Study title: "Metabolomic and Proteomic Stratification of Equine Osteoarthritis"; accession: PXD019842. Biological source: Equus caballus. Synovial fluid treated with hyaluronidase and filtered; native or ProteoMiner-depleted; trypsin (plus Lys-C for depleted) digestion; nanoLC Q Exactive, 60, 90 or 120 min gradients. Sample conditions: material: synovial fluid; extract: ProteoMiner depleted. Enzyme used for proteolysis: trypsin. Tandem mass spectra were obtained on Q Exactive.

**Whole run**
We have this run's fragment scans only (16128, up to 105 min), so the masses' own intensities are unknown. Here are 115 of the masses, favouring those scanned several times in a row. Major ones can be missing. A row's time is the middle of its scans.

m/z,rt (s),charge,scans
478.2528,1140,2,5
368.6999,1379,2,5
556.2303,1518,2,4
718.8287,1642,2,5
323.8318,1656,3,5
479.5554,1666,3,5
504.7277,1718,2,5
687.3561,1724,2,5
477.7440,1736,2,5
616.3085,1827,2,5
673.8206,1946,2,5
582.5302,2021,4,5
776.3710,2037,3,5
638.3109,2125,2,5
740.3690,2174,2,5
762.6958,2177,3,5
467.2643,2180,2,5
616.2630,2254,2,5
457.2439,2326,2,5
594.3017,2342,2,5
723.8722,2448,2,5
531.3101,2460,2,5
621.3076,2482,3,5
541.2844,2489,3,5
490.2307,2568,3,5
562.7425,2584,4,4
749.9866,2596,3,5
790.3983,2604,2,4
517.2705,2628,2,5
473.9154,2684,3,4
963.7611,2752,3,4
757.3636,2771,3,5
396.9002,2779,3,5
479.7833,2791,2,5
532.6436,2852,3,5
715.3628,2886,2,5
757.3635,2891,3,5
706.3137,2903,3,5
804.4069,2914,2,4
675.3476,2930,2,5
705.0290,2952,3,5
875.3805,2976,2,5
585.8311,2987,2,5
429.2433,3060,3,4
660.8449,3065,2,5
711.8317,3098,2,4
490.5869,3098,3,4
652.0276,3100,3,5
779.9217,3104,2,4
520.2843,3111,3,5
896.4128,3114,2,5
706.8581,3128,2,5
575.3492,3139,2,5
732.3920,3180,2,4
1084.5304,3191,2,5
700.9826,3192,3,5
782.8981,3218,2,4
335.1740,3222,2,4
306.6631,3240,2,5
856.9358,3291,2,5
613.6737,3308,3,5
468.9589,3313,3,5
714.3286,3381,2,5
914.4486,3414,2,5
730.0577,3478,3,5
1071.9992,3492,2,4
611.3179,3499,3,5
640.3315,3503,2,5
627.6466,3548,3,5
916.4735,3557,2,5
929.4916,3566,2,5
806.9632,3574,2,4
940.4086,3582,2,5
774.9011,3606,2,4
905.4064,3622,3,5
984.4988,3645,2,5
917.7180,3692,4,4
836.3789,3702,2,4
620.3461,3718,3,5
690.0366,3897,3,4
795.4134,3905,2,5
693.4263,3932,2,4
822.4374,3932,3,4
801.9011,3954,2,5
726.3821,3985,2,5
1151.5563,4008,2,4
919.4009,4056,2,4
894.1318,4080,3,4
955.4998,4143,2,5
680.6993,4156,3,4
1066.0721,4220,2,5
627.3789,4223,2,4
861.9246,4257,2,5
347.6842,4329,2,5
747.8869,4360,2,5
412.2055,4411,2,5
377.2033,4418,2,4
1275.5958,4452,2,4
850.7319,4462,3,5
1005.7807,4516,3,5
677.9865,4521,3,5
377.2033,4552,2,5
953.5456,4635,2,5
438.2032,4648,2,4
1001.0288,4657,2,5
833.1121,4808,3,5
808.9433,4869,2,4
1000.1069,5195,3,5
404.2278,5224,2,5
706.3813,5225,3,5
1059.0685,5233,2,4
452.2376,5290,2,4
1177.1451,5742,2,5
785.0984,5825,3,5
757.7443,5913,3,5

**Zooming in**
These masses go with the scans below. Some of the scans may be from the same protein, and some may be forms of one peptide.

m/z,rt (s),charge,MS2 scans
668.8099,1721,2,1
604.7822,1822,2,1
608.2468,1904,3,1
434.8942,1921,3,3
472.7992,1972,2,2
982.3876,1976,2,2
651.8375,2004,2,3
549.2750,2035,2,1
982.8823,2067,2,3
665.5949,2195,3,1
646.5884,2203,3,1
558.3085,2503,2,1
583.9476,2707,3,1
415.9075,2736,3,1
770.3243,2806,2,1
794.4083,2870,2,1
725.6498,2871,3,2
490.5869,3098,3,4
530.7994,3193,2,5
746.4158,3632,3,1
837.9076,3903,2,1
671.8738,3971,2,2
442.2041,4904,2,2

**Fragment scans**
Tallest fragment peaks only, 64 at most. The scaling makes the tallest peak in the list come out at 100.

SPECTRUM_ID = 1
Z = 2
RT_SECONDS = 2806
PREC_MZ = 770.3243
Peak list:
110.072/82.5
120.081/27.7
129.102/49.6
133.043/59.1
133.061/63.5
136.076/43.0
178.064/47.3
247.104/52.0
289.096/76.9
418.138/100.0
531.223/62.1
Potential peptides:
* C[+57.0215]QEILSVDC[+57.0215]STNN	0.90
Source protein: Clusterin (CLU, Q29482)
Peak labels: {"a1": 133.04, "y1": 133.06, "y2": 247.10, "b2": 289.10, "b3": 418.14, "b4": 531.22}

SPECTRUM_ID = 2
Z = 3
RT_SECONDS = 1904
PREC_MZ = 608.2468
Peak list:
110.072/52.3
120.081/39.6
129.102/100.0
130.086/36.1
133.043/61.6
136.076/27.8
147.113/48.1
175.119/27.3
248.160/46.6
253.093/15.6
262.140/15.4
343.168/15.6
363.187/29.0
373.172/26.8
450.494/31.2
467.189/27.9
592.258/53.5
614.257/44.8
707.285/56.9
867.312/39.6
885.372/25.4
Potential peptides:
* VDHDFVGDAC[+57.0215]DSDQDK	0.99
Source protein: Cartilage oligomeric matrix protein (COMP, F6U3D3)
Peak labels: {"imm(H)": 110.07, "imm(F)": 120.08, "y1-H2O": 129.10, "y1-NH3": 130.09, "imm(C(cam))": 133.04, "y1": 147.11, "internal DH": 253.09, "y2": 262.14, "y3-NH3": 373.17, "b4": 467.19, "y5": 592.26, "b5": 614.26, "y6": 707.29, "y7": 867.31, "b8": 885.37}

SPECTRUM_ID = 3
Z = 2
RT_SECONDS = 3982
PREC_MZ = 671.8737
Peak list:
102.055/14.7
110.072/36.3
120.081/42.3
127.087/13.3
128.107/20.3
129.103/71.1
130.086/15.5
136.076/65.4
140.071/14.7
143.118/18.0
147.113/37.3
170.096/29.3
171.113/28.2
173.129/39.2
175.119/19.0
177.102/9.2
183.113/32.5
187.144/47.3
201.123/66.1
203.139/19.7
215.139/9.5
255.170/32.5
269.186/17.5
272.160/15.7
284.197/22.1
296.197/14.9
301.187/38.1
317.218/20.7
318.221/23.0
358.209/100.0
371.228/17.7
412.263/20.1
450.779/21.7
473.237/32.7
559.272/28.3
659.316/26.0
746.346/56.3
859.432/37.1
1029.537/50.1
Potential peptides:
* VTIGLLSWDGPGK	0.99
Source protein: Inter-alpha-trypsin inhibitor heavy chain 4 (ITIH4, A0A3Q2H3F6)
Peak labels: {"y1-H2O": 129.10, "y1-NH3": 130.09, "internal IG-CO": 143.12, "y1": 147.11, "internal IG": 171.11, "a2": 173.13, "b2-H2O": 183.11, "internal TI-CO": 187.14, "b2": 201.12, "internal TI": 215.14, "internal TIG": 272.16, "internal IGL": 284.20, "b3-H2O": 296.20, "y3": 301.19, "y4": 358.21, "b4": 371.23, "y5": 473.24, "y6": 659.32, "y7": 746.35, "y8": 859.43, "y10": 1029.54}

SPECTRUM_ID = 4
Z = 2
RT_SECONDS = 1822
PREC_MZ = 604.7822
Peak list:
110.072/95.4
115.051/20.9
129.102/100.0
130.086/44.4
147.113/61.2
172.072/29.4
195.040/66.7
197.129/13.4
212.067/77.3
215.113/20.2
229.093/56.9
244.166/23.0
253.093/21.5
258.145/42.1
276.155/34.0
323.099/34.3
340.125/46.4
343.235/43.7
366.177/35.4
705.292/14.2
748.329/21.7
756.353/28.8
Potential peptides:
* NN[-17.0265]QIDHIDEK	0.30
* N[-17.0265]NQIDHIDEK	0.25
* NNQ[-17.0265]IDHIDEK	0.15
* anything else	0.30
The doubt is over which residue is modified.
Source protein: Lumican (LUM, A0A9L0T021), if the peptide is right
Peak labels under the best match: {"imm(H)": 110.07, "y1-H2O": 129.10, "y1-NH3": 130.09, "y1": 147.11, "b2-NH3": 195.04, "b2": 212.07, "internal DH": 253.09, "y2-H2O": 258.15, "y2": 276.16, "b3-NH3": 323.10, "b3": 340.13, "internal IDH": 366.18, "b6": 705.29, "y6": 756.35}

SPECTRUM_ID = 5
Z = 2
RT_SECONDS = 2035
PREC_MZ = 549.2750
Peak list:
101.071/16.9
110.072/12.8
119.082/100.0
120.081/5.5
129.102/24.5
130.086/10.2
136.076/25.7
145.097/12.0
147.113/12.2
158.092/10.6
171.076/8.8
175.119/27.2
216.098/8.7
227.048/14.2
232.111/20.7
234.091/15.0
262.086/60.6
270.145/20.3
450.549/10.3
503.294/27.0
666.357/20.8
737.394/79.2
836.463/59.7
Potential peptides:
* TC[+57.0215]VAYSQLR	0.99
Source protein: Fibronectin (FN1, Q28377)
Peak labels: {"imm(Q)": 101.07, "imm(Y)": 136.08, "y1-NH3": 158.09, "y1": 175.12, "internal SQ": 216.10, "a2": 234.09, "b2": 262.09, "y4": 503.29, "y5": 666.36, "y6": 737.39, "y7": 836.46}

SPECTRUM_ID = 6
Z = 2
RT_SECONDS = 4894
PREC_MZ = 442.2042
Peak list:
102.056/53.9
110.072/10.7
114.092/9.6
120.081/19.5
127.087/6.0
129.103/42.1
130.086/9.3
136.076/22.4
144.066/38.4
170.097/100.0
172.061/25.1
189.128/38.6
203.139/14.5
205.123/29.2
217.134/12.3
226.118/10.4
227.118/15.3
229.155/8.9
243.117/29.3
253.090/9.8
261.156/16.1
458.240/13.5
Potential peptides: unknown

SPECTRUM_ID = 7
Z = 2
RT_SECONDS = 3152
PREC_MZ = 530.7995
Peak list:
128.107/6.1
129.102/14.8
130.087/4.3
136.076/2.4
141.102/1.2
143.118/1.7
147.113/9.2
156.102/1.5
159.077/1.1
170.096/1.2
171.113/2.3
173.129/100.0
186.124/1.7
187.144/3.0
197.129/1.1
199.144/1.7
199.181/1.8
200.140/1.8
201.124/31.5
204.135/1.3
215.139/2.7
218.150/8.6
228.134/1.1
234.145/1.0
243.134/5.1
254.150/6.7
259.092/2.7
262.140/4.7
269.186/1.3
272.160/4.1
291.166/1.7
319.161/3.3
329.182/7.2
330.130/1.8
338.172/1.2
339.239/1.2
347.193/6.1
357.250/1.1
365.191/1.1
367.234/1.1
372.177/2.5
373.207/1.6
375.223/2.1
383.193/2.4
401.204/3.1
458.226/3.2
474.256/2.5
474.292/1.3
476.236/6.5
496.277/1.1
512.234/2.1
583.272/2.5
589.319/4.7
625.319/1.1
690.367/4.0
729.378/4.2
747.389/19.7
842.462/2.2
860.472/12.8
Potential peptides:
* SLLGTLEEAK	0.99
Source protein: Clusterin (CLU, Q29482)
Peak labels: {"y1-H2O": 129.10, "y1-NH3": 130.09, "internal LG-CO": 143.12, "y1": 147.11, "internal GT": 159.08, "internal LG": 171.11, "a2": 173.13, "internal TL-CO": 187.14, "internal TL-H2O": 197.13, "y2-H2O": 200.14, "b2": 201.12, "internal TL": 215.14, "y2": 218.15, "internal LE": 243.13, "internal LGT-H2O": 254.15, "internal EE": 259.09, "internal LGT": 272.16, "y3-H2O": 329.18, "internal EEA": 330.13, "y3": 347.19, "y7-H2O++": 365.19, "internal LEE": 372.18, "internal GTLE": 401.20, "y4-H2O": 458.23, "y4": 476.24, "y5": 589.32, "y6": 690.37, "y7-H2O": 729.38, "y7": 747.39, "y8-H2O": 842.46, "y8": 860.47}

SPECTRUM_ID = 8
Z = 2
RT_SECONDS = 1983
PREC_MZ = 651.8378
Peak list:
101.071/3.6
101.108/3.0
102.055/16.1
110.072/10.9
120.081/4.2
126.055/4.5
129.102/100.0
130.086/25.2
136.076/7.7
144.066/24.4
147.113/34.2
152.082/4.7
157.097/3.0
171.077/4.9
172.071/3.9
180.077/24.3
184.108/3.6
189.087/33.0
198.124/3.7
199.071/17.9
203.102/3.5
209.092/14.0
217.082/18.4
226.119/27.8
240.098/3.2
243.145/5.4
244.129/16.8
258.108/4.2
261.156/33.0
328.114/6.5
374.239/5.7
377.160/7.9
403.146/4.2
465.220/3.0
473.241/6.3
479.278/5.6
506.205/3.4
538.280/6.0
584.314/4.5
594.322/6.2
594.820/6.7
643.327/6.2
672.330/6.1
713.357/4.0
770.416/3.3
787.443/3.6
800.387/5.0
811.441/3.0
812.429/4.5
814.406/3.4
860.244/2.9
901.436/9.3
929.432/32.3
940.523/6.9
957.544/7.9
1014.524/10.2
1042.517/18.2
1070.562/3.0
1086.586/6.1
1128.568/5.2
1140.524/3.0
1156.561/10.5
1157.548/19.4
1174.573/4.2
Potential peptides:
* DTEGLRQELNK	0.99
Source protein: Apolipoprotein A-I (APOA1, A0A9L0RR06)
Peak labels: {"imm(Q)": 101.07, "imm(K)": 101.11, "imm(E)": 102.06, "y1-H2O": 129.10, "y1-NH3": 130.09, "y1": 147.11, "a2": 189.09, "b2-H2O": 199.07, "b2": 217.08, "internal QE-H2O": 240.10, "y2-H2O": 243.15, "y2-NH3": 244.13, "internal QE": 258.11, "y2": 261.16, "b3-H2O": 328.11, "y3": 374.24, "b4": 403.15, "b8++": 465.22, "y8++": 479.28, "y10++": 594.32, "y10++ M+1": 594.82, "precursor-NH3++": 643.33, "b6": 672.33, "y6-NH3": 770.42, "y6": 787.44, "b7": 800.39, "a8": 901.44, "b8": 929.43, "y8-NH3": 940.52, "y8": 957.54, "a9": 1014.52, "b9": 1042.52, "y9": 1086.59, "a10": 1128.57, "b10": 1156.56}

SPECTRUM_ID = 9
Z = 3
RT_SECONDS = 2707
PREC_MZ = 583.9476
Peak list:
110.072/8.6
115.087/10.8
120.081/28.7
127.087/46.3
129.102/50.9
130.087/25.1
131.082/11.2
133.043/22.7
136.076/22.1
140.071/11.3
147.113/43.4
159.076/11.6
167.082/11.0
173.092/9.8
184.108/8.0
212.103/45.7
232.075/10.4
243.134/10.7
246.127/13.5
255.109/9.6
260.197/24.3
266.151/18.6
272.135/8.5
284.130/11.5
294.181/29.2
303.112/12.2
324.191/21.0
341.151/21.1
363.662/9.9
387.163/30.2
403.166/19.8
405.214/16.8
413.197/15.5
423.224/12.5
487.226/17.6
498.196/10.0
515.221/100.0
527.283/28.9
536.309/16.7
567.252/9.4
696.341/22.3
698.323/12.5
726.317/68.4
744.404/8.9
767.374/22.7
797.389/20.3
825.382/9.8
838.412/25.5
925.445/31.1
Potential peptides:
* DRDQPNVSAAC[+57.0215]LEFK	0.99
Source protein: Cartilage intermediate layer protein (CILP, F7C2J3)
Peak labels: {"imm(F)": 120.08, "y1-H2O": 129.10, "y1-NH3": 130.09, "internal SA-CO": 131.08, "imm(C(cam))": 133.04, "y1": 147.11, "internal SA": 159.08, "internal PN-CO": 184.11, "internal PN": 212.10, "internal AC[+57.0215]": 232.08, "internal LE": 243.13, "b2-NH3": 255.11, "b2": 272.14, "y2": 294.18, "internal AAC[+57.0215]": 303.11, "b6++": 363.66, "b3": 387.16, "internal C[+57.0215]LE": 403.17, "y3-H2O": 405.21, "b7++": 413.20, "y3": 423.22, "a4": 487.23, "b4-NH3": 498.20, "b4": 515.22, "y4": 536.31, "y5": 696.34, "a6": 698.32, "b6": 726.32, "y6": 767.37, "a7": 797.39, "b7": 825.38, "y7": 838.41, "y8": 925.45}

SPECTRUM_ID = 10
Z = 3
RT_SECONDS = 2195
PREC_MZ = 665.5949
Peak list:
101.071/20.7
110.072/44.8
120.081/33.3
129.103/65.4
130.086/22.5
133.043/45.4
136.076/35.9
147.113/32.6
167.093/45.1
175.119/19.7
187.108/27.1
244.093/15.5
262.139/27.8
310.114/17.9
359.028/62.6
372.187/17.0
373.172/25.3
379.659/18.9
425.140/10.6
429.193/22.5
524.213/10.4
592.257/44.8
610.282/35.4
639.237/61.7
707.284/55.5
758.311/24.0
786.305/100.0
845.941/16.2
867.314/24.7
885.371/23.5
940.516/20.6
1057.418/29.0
Relative to scan 2, the neutral mass is about 172.04 Da heavier. The peaks in common include scan 2's y1, y2, y5, y6 and y7. Shifted by that mass: scan 2's b4 to 639.24 (b5 here), b5 to 786.31 (b6 here), b8 to 1057.42 (b9 here).
Potential peptides:
* [+57.0215]-DVDHDFVGDAC[+57.0215]DSDQDK	0.50
* DVDH[+57.0215]DFVGDAC[+57.0215]DSDQDK	0.20
* anything else	0.30
The doubt is over which residue is modified.
Source protein: Cartilage oligomeric matrix protein (COMP, F6U3D3), if the peptide is right
Peak labels under the best match: {"imm(Q)": 101.07, "imm(H)": 110.07, "imm(F)": 120.08, "y1-H2O": 129.10, "y1-NH3": 130.09, "imm(C(cam))": 133.04, "y1": 147.11, "internal DQ": 244.09, "y2": 262.14, "y3-H2O": 372.19, "y3-NH3": 373.17, "b4": 524.21, "y5": 592.26, "b5": 639.24, "y6": 707.28, "a6": 758.31, "b6": 786.31, "y7": 867.31, "b7": 885.37, "b9": 1057.42}

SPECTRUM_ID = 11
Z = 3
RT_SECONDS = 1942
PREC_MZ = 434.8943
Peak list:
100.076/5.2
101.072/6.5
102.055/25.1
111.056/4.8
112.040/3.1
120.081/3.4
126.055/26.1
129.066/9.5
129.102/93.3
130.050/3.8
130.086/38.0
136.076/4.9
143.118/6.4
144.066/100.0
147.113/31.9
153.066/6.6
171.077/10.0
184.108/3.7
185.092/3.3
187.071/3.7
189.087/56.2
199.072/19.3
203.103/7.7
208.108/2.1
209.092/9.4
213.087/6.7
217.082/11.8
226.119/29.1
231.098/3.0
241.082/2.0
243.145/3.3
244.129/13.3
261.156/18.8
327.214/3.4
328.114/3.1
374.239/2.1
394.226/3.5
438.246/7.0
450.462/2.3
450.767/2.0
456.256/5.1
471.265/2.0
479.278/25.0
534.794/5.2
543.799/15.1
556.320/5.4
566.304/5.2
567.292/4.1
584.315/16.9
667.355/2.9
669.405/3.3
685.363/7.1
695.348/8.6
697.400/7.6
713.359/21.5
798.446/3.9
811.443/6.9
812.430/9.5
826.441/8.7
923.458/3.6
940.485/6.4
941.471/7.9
The same neutral mass as scan 8, in a different charge state. The peaks in common include that scan's b2, y1, y2, y3 and y8++.
Potential peptides:
* DTEGLRQELNK	0.99
Source protein: Apolipoprotein A-I (APOA1, A0A9L0RR06)
Peak labels: {"imm(Q)": 101.07, "imm(E)": 102.06, "y1-H2O": 129.10, "y1-NH3": 130.09, "y1": 147.11, "a2": 189.09, "b2-H2O": 199.07, "b2": 217.08, "y2-H2O": 243.15, "y2-NH3": 244.13, "y2": 261.16, "internal GLR": 327.21, "b3-H2O": 328.11, "y3": 374.24, "y6++": 394.23, "y7++": 450.77, "internal EGLR": 456.26, "y8++": 479.28, "y9-H2O++": 534.79, "y9++": 543.80}

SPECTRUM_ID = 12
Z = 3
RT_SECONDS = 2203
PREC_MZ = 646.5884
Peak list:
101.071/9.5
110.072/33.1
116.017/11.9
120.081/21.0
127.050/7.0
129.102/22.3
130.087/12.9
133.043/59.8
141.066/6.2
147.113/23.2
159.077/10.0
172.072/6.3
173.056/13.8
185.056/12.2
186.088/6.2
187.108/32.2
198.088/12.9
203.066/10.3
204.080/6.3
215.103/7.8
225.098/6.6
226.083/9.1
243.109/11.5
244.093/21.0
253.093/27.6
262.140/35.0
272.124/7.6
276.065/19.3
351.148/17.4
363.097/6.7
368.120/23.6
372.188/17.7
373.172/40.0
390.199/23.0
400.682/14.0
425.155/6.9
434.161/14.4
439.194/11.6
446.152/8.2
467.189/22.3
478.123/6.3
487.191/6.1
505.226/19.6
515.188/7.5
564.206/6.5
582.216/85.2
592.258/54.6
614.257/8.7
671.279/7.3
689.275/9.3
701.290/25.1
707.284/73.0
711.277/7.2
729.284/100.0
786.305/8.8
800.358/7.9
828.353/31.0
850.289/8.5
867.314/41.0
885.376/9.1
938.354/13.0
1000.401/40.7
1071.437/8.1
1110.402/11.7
Compared with scan 2, this peptide measures about 115.02 Da heavier. The peaks in common include that scan's y1, y2, y5, y6 and y7. Moved by the same mass: scan 2's b4 to 582.22 (b5 here), b5 to 729.28 (b6 here), b8 to 1000.40 (b9 here).
Potential peptides:
* DVDHDFVGDAC[+57.0215]DSDQDK	0.99
Source protein: Cartilage oligomeric matrix protein (COMP, F6U3D3)
Peak labels: {"imm(Q)": 101.07, "imm(H)": 110.07, "imm(F)": 120.08, "y1-H2O": 129.10, "y1-NH3": 130.09, "imm(C(cam))": 133.04, "y1": 147.11, "internal GD": 173.06, "internal DS-H2O": 185.06, "a2": 187.11, "internal DS": 203.07, "b2": 215.10, "internal DH-CO": 225.10, "internal DQ": 244.09, "internal DH": 253.09, "y2": 262.14, "internal VGD": 272.12, "internal C[+57.0215]D": 276.07, "internal C[+57.0215]DS": 363.10, "internal DHD": 368.12, "y3-H2O": 372.19, "y3-NH3": 373.17, "y3": 390.20, "y7-H2O++": 425.16, "y7++": 434.16, "a4": 439.19, "internal DSDQ": 446.15, "b4": 467.19, "internal C[+57.0215]DSD": 478.12, "y4": 505.23, "internal DHDF": 515.19, "b5-H2O": 564.21, "b5": 582.22, "y5": 592.26, "y6-H2O": 689.28, "a6": 701.29, "y6": 707.28, "b6-H2O": 711.28, "b6": 729.28, "a7": 800.36, "b7": 828.35, "y7-NH3": 850.29, "y7": 867.31, "b8": 885.38, "y8": 938.35, "b9": 1000.40, "b10": 1071.44, "y10": 1110.40}

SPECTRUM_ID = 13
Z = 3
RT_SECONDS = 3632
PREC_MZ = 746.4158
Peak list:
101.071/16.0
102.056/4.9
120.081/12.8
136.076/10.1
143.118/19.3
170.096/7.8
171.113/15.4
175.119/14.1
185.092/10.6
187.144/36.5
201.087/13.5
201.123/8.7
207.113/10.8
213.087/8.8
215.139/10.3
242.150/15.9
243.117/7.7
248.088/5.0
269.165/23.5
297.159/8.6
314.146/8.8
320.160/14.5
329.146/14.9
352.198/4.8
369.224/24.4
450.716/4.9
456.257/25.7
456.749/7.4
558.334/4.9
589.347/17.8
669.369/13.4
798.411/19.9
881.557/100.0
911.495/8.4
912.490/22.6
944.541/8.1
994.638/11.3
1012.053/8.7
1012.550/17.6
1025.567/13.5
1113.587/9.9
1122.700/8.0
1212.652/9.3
Potential peptides:
* TLTSRPAQGIVTTLENVSPPR	0.99
Source protein: Fibronectin (FN1, Q28377)
Peak labels: {"imm(Q)": 101.07, "imm(E)": 102.06, "internal GI-CO": 143.12, "internal GI": 171.11, "y1": 175.12, "internal SP": 185.09, "a2": 187.14, "internal VT": 201.12, "b2": 215.14, "y3-NH3": 352.20, "y3": 369.22, "y4": 456.26, "b9++": 456.75, "y6": 669.37, "y7": 798.41, "y8": 911.50, "b9": 912.49, "y19++": 1012.05, "y9": 1012.55, "b10": 1025.57, "y10": 1113.59, "y11": 1212.65}

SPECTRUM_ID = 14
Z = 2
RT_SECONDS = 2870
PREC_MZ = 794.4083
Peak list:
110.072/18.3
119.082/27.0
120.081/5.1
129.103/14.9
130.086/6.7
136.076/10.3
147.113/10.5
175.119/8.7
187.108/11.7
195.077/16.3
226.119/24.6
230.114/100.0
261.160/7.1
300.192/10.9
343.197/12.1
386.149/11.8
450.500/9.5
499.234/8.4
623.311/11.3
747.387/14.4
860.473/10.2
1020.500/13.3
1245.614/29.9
Potential peptides:
* TQLPQC[+57.0215]IATDELAK	0.90
Source protein: Complement factor H (CFH, F7E3H8)
Peak labels: {"y1-H2O": 129.10, "y1-NH3": 130.09, "y1": 147.11, "internal PQ": 226.12, "b2": 230.11, "b3": 343.20, "internal PQC[+57.0215]": 386.15, "internal LPQC[+57.0215]": 499.23, "y11++": 623.31, "y7": 747.39, "y8": 860.47, "y9": 1020.50, "y11": 1245.61}

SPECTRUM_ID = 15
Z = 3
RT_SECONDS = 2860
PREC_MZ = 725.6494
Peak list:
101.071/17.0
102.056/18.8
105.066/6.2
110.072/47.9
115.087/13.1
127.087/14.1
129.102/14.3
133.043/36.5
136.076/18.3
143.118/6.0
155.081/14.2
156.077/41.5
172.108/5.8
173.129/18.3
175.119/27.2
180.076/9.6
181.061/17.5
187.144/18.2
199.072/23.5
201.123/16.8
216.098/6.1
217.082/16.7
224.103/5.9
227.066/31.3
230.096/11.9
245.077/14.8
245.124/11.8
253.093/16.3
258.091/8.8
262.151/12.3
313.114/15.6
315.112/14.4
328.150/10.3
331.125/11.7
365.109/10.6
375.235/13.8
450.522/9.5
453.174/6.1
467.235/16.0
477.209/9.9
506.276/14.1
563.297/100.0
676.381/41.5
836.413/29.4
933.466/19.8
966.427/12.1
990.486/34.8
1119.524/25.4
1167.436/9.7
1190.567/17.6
Potential peptides:
* EDSC[+57.0215]QLDHAEGPC[+57.0215]LGMISR	0.99
Source protein: Protein AMBP (AMBP, A0A5F5PEG5)
Peak labels: {"imm(Q)": 101.07, "a1": 102.06, "imm(H)": 110.07, "internal GP-CO": 127.09, "imm(C(cam))": 133.04, "internal GP": 155.08, "internal IS-CO": 173.13, "y1": 175.12, "internal IS": 201.12, "a2": 217.08, "b2-H2O": 227.07, "internal PC[+57.0215]-CO": 230.10, "b2": 245.08, "y2-NH3": 245.12, "internal DH": 253.09, "internal PC[+57.0215]": 258.09, "y2": 262.15, "internal GPC[+57.0215]": 315.11, "y3": 375.24, "internal DHAE": 453.17, "y8++": 467.24, "y4": 506.28, "y5": 563.30, "y6": 676.38, "y7": 836.41, "y8": 933.47, "y9": 990.49, "y10": 1119.52, "b10-H2O": 1167.44, "y11": 1190.57}

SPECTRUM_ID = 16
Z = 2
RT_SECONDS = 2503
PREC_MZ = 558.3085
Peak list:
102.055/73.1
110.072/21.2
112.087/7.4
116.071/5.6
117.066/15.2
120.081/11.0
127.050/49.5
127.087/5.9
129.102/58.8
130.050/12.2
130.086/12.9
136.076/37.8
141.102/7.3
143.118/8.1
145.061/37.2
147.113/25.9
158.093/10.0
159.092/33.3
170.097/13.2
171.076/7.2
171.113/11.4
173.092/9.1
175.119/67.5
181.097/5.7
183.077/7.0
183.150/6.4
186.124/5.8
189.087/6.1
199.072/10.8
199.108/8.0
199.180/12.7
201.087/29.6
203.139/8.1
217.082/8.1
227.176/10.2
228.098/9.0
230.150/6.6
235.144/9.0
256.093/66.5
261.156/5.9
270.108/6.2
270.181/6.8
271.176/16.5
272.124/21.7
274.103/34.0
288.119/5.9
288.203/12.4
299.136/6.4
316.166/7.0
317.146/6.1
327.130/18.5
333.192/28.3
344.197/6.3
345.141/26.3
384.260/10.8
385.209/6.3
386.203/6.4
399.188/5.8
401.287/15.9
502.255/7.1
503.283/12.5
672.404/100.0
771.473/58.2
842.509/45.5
Potential peptides:
* GSEAVDGVIIR	0.99
Source protein: a variant or close relative of Inter-alpha-trypsin inhibitor heavy chain H1 (ITIH1, A0A9L0S1S1)
Peak labels: {"imm(E)": 102.06, "imm(R-NH3)": 112.09, "a2": 117.07, "b2-H2O": 127.05, "internal AV-CO": 143.12, "b2": 145.06, "y1-NH3": 158.09, "internal AV": 171.11, "internal EA-CO": 173.09, "y1": 175.12, "internal EA-H2O": 183.08, "internal SE-CO": 189.09, "internal SE-H2O": 199.07, "internal II-CO": 199.18, "internal EA": 201.09, "internal SE": 217.08, "internal II": 227.18, "b3-H2O": 256.09, "internal SEA-H2O": 270.11, "internal GVI": 270.18, "y2-NH3": 271.18, "internal VDG": 272.12, "b3": 274.10, "internal SEA": 288.12, "y2": 288.20, "a4": 317.15, "b4-H2O": 327.13, "b4": 345.14, "y3-NH3": 384.26, "internal DGVI": 385.21, "y3": 401.29, "y6": 672.40, "y7": 771.47, "y8": 842.51}

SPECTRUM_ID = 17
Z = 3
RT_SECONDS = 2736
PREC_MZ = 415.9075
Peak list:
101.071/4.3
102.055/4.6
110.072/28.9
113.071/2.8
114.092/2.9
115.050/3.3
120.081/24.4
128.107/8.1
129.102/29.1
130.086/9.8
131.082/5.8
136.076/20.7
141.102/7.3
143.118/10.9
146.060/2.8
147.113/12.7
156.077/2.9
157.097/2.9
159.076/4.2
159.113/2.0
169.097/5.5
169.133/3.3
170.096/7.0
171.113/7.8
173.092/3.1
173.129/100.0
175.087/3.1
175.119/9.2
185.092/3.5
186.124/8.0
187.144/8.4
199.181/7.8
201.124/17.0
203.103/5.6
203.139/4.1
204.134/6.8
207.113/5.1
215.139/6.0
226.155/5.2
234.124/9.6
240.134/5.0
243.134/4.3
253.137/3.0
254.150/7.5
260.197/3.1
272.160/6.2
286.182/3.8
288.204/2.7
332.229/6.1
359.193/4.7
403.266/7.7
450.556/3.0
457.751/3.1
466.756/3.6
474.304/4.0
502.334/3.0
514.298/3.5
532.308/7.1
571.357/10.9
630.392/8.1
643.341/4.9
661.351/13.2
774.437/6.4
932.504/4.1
Relative to scan 7, the neutral mass is about 185.12 Da heavier. The peaks in common include that scan's b2 and y1. Moved by the same mass: scan 7's y2 to 403.27 (y3 here), y3 to 532.31 (y4 here), y4 to 661.35 (y5 here), y5 to 774.44 (y6 here), y7 to 932.50 (y8 here).
Potential peptides:
* SLLGTLEEAK[+57.0215]K	0.75
* anything else	0.25
Source protein: Clusterin (CLU, Q29482), if the peptide is right
Peak labels: {"imm(E)": 102.06, "y1-H2O": 129.10, "y1-NH3": 130.09, "y1": 147.11, "a2": 173.13, "b2": 201.12, "internal LGT-H2O": 254.15, "internal LGT": 272.16, "y2": 332.23, "y3": 403.27, "y8-H2O++": 457.75, "y8++": 466.76, "y4-H2O": 514.30, "y4": 532.31, "y5-H2O": 643.34, "y5": 661.35, "y6": 774.44, "y8": 932.50}

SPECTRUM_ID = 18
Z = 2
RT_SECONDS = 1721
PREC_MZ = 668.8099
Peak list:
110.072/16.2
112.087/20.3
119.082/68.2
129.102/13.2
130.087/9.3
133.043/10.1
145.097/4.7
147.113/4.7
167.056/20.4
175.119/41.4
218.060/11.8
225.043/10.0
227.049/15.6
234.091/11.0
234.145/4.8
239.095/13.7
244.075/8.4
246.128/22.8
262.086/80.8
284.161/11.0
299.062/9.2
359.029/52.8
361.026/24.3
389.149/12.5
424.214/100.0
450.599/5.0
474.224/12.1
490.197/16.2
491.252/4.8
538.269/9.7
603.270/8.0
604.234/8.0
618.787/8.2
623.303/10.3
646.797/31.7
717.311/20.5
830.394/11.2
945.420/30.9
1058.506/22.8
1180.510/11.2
Potential peptides:
* TC[+57.0215]IDINEC[+57.0215]RR	0.98
Source protein: Fibulin-1 (FBLN1, A0A3Q2GXX5)
Peak labels: {"imm(R-NH3)": 112.09, "imm(C(cam))": 133.04, "y1": 175.12, "a2": 234.09, "b2-H2O": 244.08, "b2": 262.09, "internal C[+57.0215]ID": 389.15, "y6++": 424.21, "y3-NH3": 474.22, "b4": 490.20, "y3": 491.25, "y8++": 538.27, "y6-NH3": 830.39, "y7-NH3": 945.42, "y8-NH3": 1058.51}

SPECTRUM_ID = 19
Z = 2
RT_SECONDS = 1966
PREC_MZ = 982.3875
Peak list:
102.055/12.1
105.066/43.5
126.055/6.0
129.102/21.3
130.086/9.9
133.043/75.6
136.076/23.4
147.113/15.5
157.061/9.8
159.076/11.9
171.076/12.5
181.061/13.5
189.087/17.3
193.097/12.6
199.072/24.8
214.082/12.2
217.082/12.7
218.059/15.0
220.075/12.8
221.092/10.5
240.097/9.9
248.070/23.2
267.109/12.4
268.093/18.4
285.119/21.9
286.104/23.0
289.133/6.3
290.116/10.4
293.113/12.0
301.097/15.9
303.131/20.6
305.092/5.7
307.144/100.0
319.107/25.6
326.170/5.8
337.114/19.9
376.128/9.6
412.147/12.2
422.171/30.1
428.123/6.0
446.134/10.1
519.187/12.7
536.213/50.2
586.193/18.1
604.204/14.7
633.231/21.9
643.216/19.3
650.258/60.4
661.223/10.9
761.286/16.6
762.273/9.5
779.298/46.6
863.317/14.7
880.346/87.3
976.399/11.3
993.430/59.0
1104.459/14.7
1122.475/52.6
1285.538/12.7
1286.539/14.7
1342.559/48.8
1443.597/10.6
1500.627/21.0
Potential peptides:
* ESSC[+57.0215]GTGYELTENNDC[+57.0215]K	0.99
Source protein: Fibulin-1 (FBLN1, A0A3Q2GXX5)
Peak labels: {"a1": 102.06, "y1-H2O": 129.10, "y1-NH3": 130.09, "imm(C(cam))": 133.04, "imm(Y)": 136.08, "y1": 147.11, "internal GT": 159.08, "a2": 189.09, "internal GY-CO": 193.10, "b2-H2O": 199.07, "b2": 217.08, "internal C[+57.0215]G": 218.06, "internal SC[+57.0215]-CO": 220.08, "internal GY": 221.09, "internal SC[+57.0215]": 248.07, "b3-H2O": 286.10, "y2-H2O": 289.13, "y2-NH3": 290.12, "internal YE": 293.11, "internal C[+57.0215]GT-H2O": 301.10, "internal SC[+57.0215]G": 305.09, "y2": 307.14, "internal C[+57.0215]GT": 319.11, "internal C[+57.0215]GTG": 376.13, "y3": 422.17, "b4-H2O": 446.13, "y4-NH3": 519.19, "y4": 536.21, "b6-H2O": 604.20, "y5-NH3": 633.23, "y5": 650.26, "b7-H2O": 661.22, "y6-H2O": 761.29, "y6-NH3": 762.27, "y6": 779.30, "y7-NH3": 863.32, "y7": 880.35, "y8-NH3": 976.40, "y8": 993.43, "y9-H2O": 1104.46, "y9": 1122.48, "y10": 1285.54, "y10 M+1": 1286.54, "y11": 1342.56, "y12": 1443.60, "y13": 1500.63}

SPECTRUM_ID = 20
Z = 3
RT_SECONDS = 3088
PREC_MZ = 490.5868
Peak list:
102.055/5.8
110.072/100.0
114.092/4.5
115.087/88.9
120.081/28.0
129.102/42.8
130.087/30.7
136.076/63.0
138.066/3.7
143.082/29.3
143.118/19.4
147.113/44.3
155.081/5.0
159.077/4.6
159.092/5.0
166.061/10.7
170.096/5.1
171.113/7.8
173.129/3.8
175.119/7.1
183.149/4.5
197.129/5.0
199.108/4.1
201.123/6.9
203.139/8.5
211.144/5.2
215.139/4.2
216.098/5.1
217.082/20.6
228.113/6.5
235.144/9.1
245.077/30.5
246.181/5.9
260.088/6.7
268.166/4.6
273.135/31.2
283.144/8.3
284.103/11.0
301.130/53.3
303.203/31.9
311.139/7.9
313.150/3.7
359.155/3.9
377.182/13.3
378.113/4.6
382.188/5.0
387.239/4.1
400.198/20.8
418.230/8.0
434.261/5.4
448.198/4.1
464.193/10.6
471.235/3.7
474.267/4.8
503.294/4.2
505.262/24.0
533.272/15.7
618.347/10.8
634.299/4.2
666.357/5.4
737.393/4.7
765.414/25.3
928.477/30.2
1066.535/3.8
Potential peptides:
* AAVYHYFISDGVK	0.99
Source protein: Complement C3 (C3, A0A9L0RG95)
Peak labels: {"imm(H)": 110.07, "a2": 115.09, "imm(F)": 120.08, "y1-H2O": 129.10, "y1-NH3": 130.09, "imm(Y)": 136.08, "b2": 143.08, "internal AV-CO": 143.12, "y1": 147.11, "internal AV": 171.11, "internal IS-CO": 173.13, "internal IS": 201.12, "y2": 246.18, "internal SDG": 260.09, "internal YH-CO": 273.14, "internal YF-CO": 283.14, "internal YH": 301.13, "y3": 303.20, "internal YF": 311.14, "internal SDGV": 359.16, "internal VYH": 400.20, "y4": 418.23, "internal HYF": 448.20, "internal YHY": 464.19, "internal AVYH": 471.24, "y5": 505.26, "y9++": 533.27, "y6": 618.35, "y7": 765.41, "y8": 928.48}

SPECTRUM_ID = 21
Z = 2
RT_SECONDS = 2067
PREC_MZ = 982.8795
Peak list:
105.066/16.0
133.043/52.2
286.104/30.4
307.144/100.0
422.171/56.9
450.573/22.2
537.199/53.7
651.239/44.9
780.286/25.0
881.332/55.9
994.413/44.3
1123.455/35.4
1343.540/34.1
Relative to scan 19, this peptide measures about 0.98 Da heavier. The peaks in common include that scan's y2 and y3. Shifted by that mass: scan 19's y4 to 537.20, y5 to 651.24, y6 to 780.29, y7 to 881.33, y8 to 994.41.
Potential peptides:
* ESSC[+57.0215]GTGYELTENN[+0.9840]DC[+57.0215]K	0.90
* ESSC[+57.0215]GTGYELTEN[+0.9840]NDC[+57.0215]K	0.05
The doubt is over which residue is modified.
Source protein: Fibulin-1 (FBLN1, A0A3Q2GXX5)
Peak labels under the best match: {"imm(C(cam))": 133.04, "b3-H2O": 286.10, "y2": 307.14, "y3": 422.17, "y4": 537.20, "y5": 651.24, "y6": 780.29, "y7": 881.33, "y8": 994.41, "y9": 1123.46, "y11": 1343.54}

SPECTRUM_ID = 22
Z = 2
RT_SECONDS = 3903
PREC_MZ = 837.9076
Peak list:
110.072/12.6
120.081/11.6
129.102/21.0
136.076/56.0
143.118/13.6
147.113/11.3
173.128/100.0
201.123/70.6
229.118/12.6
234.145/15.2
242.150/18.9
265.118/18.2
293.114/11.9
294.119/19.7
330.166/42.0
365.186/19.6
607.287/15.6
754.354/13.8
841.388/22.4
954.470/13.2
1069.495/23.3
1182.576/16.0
Potential peptides:
* SLEYLDLSFNQMSK	0.99
Source protein: Lumican (LUM, A0A9L0T021)
Peak labels: {"imm(F)": 120.08, "y1-H2O": 129.10, "imm(Y)": 136.08, "y1": 147.11, "a2": 173.13, "b2": 201.12, "internal LD": 229.12, "y2": 234.15, "internal EY-CO": 265.12, "internal EY": 293.11, "b3": 330.17, "y3": 365.19, "y5": 607.29, "y6": 754.35, "y7": 841.39, "y8": 954.47, "y9": 1069.50, "b10": 1182.58}

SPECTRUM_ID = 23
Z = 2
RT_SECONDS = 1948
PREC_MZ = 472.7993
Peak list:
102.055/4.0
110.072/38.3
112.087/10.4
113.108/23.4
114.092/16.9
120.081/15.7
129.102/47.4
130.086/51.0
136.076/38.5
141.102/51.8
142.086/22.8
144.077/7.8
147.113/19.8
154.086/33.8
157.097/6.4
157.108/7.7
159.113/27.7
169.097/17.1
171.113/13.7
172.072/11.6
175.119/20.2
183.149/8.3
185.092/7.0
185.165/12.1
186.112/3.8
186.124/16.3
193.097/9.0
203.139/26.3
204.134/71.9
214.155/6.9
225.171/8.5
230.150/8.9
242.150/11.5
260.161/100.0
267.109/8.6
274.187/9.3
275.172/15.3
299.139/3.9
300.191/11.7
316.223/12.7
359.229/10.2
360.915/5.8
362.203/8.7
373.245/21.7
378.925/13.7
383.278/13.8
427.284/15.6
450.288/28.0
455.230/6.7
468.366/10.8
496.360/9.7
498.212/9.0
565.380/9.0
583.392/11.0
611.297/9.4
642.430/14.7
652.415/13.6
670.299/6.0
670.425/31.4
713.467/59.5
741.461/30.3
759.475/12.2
Potential peptides:
* RLLLSSGAK	0.55
* RLLLSSAGK	0.40
The peaks leave doubt about the order of one residue pair.
Source protein: Ankyrin repeat domain 29 (ANKRD29, A0A9L0T9M4), if the peptide is right
Peak labels under the best match: {"imm(R-NH3)": 112.09, "y1-H2O": 129.10, "y1-NH3": 130.09, "y1": 147.11, "y3": 275.17, "y4": 362.20, "b3": 383.28, "a4": 468.37, "b4": 496.36, "b5-H2O": 565.38, "b5": 583.39, "a6": 642.43, "b6-H2O": 652.42, "b6": 670.43}

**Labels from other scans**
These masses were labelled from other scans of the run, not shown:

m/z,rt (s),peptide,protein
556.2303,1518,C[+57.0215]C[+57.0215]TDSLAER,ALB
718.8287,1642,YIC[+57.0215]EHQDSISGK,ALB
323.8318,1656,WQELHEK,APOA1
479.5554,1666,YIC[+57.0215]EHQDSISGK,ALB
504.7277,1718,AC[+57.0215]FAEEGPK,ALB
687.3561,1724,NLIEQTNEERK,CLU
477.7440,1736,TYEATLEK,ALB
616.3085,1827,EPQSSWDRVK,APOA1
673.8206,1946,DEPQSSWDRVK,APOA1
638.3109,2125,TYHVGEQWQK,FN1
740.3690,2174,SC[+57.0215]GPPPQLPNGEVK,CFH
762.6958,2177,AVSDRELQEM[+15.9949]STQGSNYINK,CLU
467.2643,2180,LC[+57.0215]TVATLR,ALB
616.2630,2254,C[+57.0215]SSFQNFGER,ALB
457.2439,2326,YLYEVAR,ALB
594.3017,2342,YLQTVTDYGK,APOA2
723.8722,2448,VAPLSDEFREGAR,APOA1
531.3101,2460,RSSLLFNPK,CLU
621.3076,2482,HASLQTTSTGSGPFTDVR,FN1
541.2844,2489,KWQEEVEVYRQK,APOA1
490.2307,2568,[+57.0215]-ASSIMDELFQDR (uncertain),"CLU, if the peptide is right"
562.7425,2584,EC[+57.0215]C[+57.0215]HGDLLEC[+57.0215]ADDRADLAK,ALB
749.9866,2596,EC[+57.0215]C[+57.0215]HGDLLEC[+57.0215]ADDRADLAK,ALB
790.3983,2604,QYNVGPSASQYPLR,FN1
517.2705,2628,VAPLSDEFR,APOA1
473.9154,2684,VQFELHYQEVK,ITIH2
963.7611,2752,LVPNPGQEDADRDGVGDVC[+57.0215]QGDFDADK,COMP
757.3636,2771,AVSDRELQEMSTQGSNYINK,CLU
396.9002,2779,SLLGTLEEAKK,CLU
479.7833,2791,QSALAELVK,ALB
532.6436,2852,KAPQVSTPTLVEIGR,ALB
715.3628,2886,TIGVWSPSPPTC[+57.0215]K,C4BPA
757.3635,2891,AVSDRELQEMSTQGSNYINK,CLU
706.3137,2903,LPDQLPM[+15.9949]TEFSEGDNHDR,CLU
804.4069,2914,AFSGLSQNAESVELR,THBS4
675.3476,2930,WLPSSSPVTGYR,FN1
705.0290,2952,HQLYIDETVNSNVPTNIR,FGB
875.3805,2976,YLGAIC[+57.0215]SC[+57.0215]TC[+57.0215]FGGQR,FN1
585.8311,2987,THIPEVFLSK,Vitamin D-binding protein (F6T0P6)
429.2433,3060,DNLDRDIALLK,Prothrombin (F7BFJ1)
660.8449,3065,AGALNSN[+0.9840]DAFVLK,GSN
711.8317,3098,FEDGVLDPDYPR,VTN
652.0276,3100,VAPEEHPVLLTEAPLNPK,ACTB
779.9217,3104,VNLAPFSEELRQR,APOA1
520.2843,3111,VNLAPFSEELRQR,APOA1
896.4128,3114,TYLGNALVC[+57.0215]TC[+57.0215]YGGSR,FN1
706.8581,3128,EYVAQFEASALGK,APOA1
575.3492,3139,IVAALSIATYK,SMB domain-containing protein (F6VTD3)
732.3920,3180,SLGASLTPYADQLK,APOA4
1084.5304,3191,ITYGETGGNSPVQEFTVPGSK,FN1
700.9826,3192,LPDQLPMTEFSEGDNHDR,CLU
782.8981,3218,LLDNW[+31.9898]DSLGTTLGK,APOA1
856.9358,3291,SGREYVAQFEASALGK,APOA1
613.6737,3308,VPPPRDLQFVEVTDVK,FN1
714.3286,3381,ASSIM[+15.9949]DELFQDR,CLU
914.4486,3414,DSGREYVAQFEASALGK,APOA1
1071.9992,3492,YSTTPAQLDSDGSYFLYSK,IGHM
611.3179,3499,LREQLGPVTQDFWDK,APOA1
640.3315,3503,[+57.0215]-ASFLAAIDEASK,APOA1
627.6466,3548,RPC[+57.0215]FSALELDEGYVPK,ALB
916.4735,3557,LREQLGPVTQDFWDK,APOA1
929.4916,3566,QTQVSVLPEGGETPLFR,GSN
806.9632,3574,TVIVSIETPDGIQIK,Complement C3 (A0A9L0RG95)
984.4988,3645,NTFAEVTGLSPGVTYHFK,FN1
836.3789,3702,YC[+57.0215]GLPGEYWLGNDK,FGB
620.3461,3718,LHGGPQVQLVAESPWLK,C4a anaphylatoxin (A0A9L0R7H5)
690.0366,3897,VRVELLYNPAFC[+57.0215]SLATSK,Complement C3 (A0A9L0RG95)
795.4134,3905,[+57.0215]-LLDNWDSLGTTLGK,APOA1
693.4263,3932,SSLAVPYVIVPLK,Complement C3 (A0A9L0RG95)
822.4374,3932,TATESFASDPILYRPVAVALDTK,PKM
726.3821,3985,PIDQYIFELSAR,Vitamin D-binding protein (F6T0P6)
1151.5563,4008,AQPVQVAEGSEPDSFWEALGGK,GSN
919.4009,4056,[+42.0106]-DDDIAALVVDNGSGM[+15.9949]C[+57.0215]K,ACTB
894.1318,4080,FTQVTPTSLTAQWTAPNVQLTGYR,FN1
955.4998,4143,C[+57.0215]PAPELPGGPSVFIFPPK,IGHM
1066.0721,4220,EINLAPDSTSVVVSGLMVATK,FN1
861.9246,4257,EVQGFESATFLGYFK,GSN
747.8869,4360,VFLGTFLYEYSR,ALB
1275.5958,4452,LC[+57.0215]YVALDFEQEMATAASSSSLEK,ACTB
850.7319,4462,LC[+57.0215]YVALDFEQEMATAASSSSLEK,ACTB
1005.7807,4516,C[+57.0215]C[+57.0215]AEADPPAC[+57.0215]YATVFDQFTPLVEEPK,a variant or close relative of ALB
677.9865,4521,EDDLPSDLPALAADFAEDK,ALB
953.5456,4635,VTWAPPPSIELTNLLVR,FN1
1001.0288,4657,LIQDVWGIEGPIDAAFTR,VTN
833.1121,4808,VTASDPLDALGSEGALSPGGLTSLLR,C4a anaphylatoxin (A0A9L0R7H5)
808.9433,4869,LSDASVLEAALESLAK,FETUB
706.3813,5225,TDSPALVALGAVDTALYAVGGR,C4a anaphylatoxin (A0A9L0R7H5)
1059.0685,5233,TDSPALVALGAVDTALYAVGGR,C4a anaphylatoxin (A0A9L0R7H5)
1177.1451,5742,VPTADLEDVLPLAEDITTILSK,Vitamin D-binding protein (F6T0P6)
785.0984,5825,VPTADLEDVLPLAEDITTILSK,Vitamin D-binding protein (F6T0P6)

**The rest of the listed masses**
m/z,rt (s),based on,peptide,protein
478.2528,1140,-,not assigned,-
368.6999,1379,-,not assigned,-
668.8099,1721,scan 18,TC[+57.0215]IDINEC[+57.0215]RR,FBLN1
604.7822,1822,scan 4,NN[-17.0265]QIDHIDEK (only a guess),"LUM, if the peptide is right"
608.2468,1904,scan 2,VDHDFVGDAC[+57.0215]DSDQDK,COMP
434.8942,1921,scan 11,DTEGLRQELNK,APOA1
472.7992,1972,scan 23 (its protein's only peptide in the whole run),RLLLSSGAK (uncertain),"ANKRD29, if the peptide is right (rests on one peptide)"
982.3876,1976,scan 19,ESSC[+57.0215]GTGYELTENNDC[+57.0215]K,FBLN1
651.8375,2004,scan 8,DTEGLRQELNK,APOA1
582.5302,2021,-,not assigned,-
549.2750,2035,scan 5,TC[+57.0215]VAYSQLR,FN1
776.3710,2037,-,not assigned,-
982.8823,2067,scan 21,ESSC[+57.0215]GTGYELTENN[+0.9840]DC[+57.0215]K (site uncertain),FBLN1
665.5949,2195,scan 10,[+57.0215]-DVDHDFVGDAC[+57.0215]DSDQDK (uncertain),"COMP, if the peptide is right"
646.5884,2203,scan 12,DVDHDFVGDAC[+57.0215]DSDQDK,COMP
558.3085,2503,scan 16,GSEAVDGVIIR,a variant or close relative of ITIH1
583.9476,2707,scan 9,DRDQPNVSAAC[+57.0215]LEFK,CILP
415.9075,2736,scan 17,SLLGTLEEAK[+57.0215]K (uncertain),"CLU, if the peptide is right"
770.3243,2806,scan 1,C[+57.0215]QEILSVDC[+57.0215]STNN,CLU
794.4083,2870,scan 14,TQLPQC[+57.0215]IATDELAK,CFH
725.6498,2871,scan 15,EDSC[+57.0215]QLDHAEGPC[+57.0215]LGMISR,AMBP
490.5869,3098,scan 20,AAVYHYFISDGVK,Complement C3 (A0A9L0RG95)
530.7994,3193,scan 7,SLLGTLEEAK,CLU
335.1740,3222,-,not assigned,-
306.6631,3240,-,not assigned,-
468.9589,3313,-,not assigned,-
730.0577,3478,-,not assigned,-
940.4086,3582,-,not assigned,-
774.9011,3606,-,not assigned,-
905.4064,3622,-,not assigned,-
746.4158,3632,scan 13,TLTSRPAQGIVTTLENVSPPR,FN1
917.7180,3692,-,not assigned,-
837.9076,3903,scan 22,SLEYLDLSFNQMSK,LUM
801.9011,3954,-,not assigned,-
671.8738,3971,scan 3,VTIGLLSWDGPGK,ITIH4
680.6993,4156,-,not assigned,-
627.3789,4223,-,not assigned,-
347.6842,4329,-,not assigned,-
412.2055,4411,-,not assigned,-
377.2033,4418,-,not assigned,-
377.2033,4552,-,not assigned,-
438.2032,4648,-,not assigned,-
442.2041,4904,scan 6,not assigned,-
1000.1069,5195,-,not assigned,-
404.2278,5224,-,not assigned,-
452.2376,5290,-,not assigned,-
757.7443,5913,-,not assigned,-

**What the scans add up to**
- Scans 1 and 7: 2 peptides of Clusterin (CLU, Q29482). These scans cover residues 68-77 and 305-317 of its 449 residues. Scan 17 may belong here too.
- Scans 2 and 12: 2 peptides of Cartilage oligomeric matrix protein (COMP, F6U3D3). These scans cover residues 424-440 of its 761 residues. Scan 10 may belong here too.
- Scans 5 and 13: 2 peptides of Fibronectin (FN1, Q28377). These scans cover residues 507-515 and 1889-1909 of its 2477 residues.
- Scans 18, 19 and 21: 2 peptides of Fibulin-1 (FBLN1, A0A3Q2GXX5). These scans cover residues 247-263 and 398-407 of its 705 residues.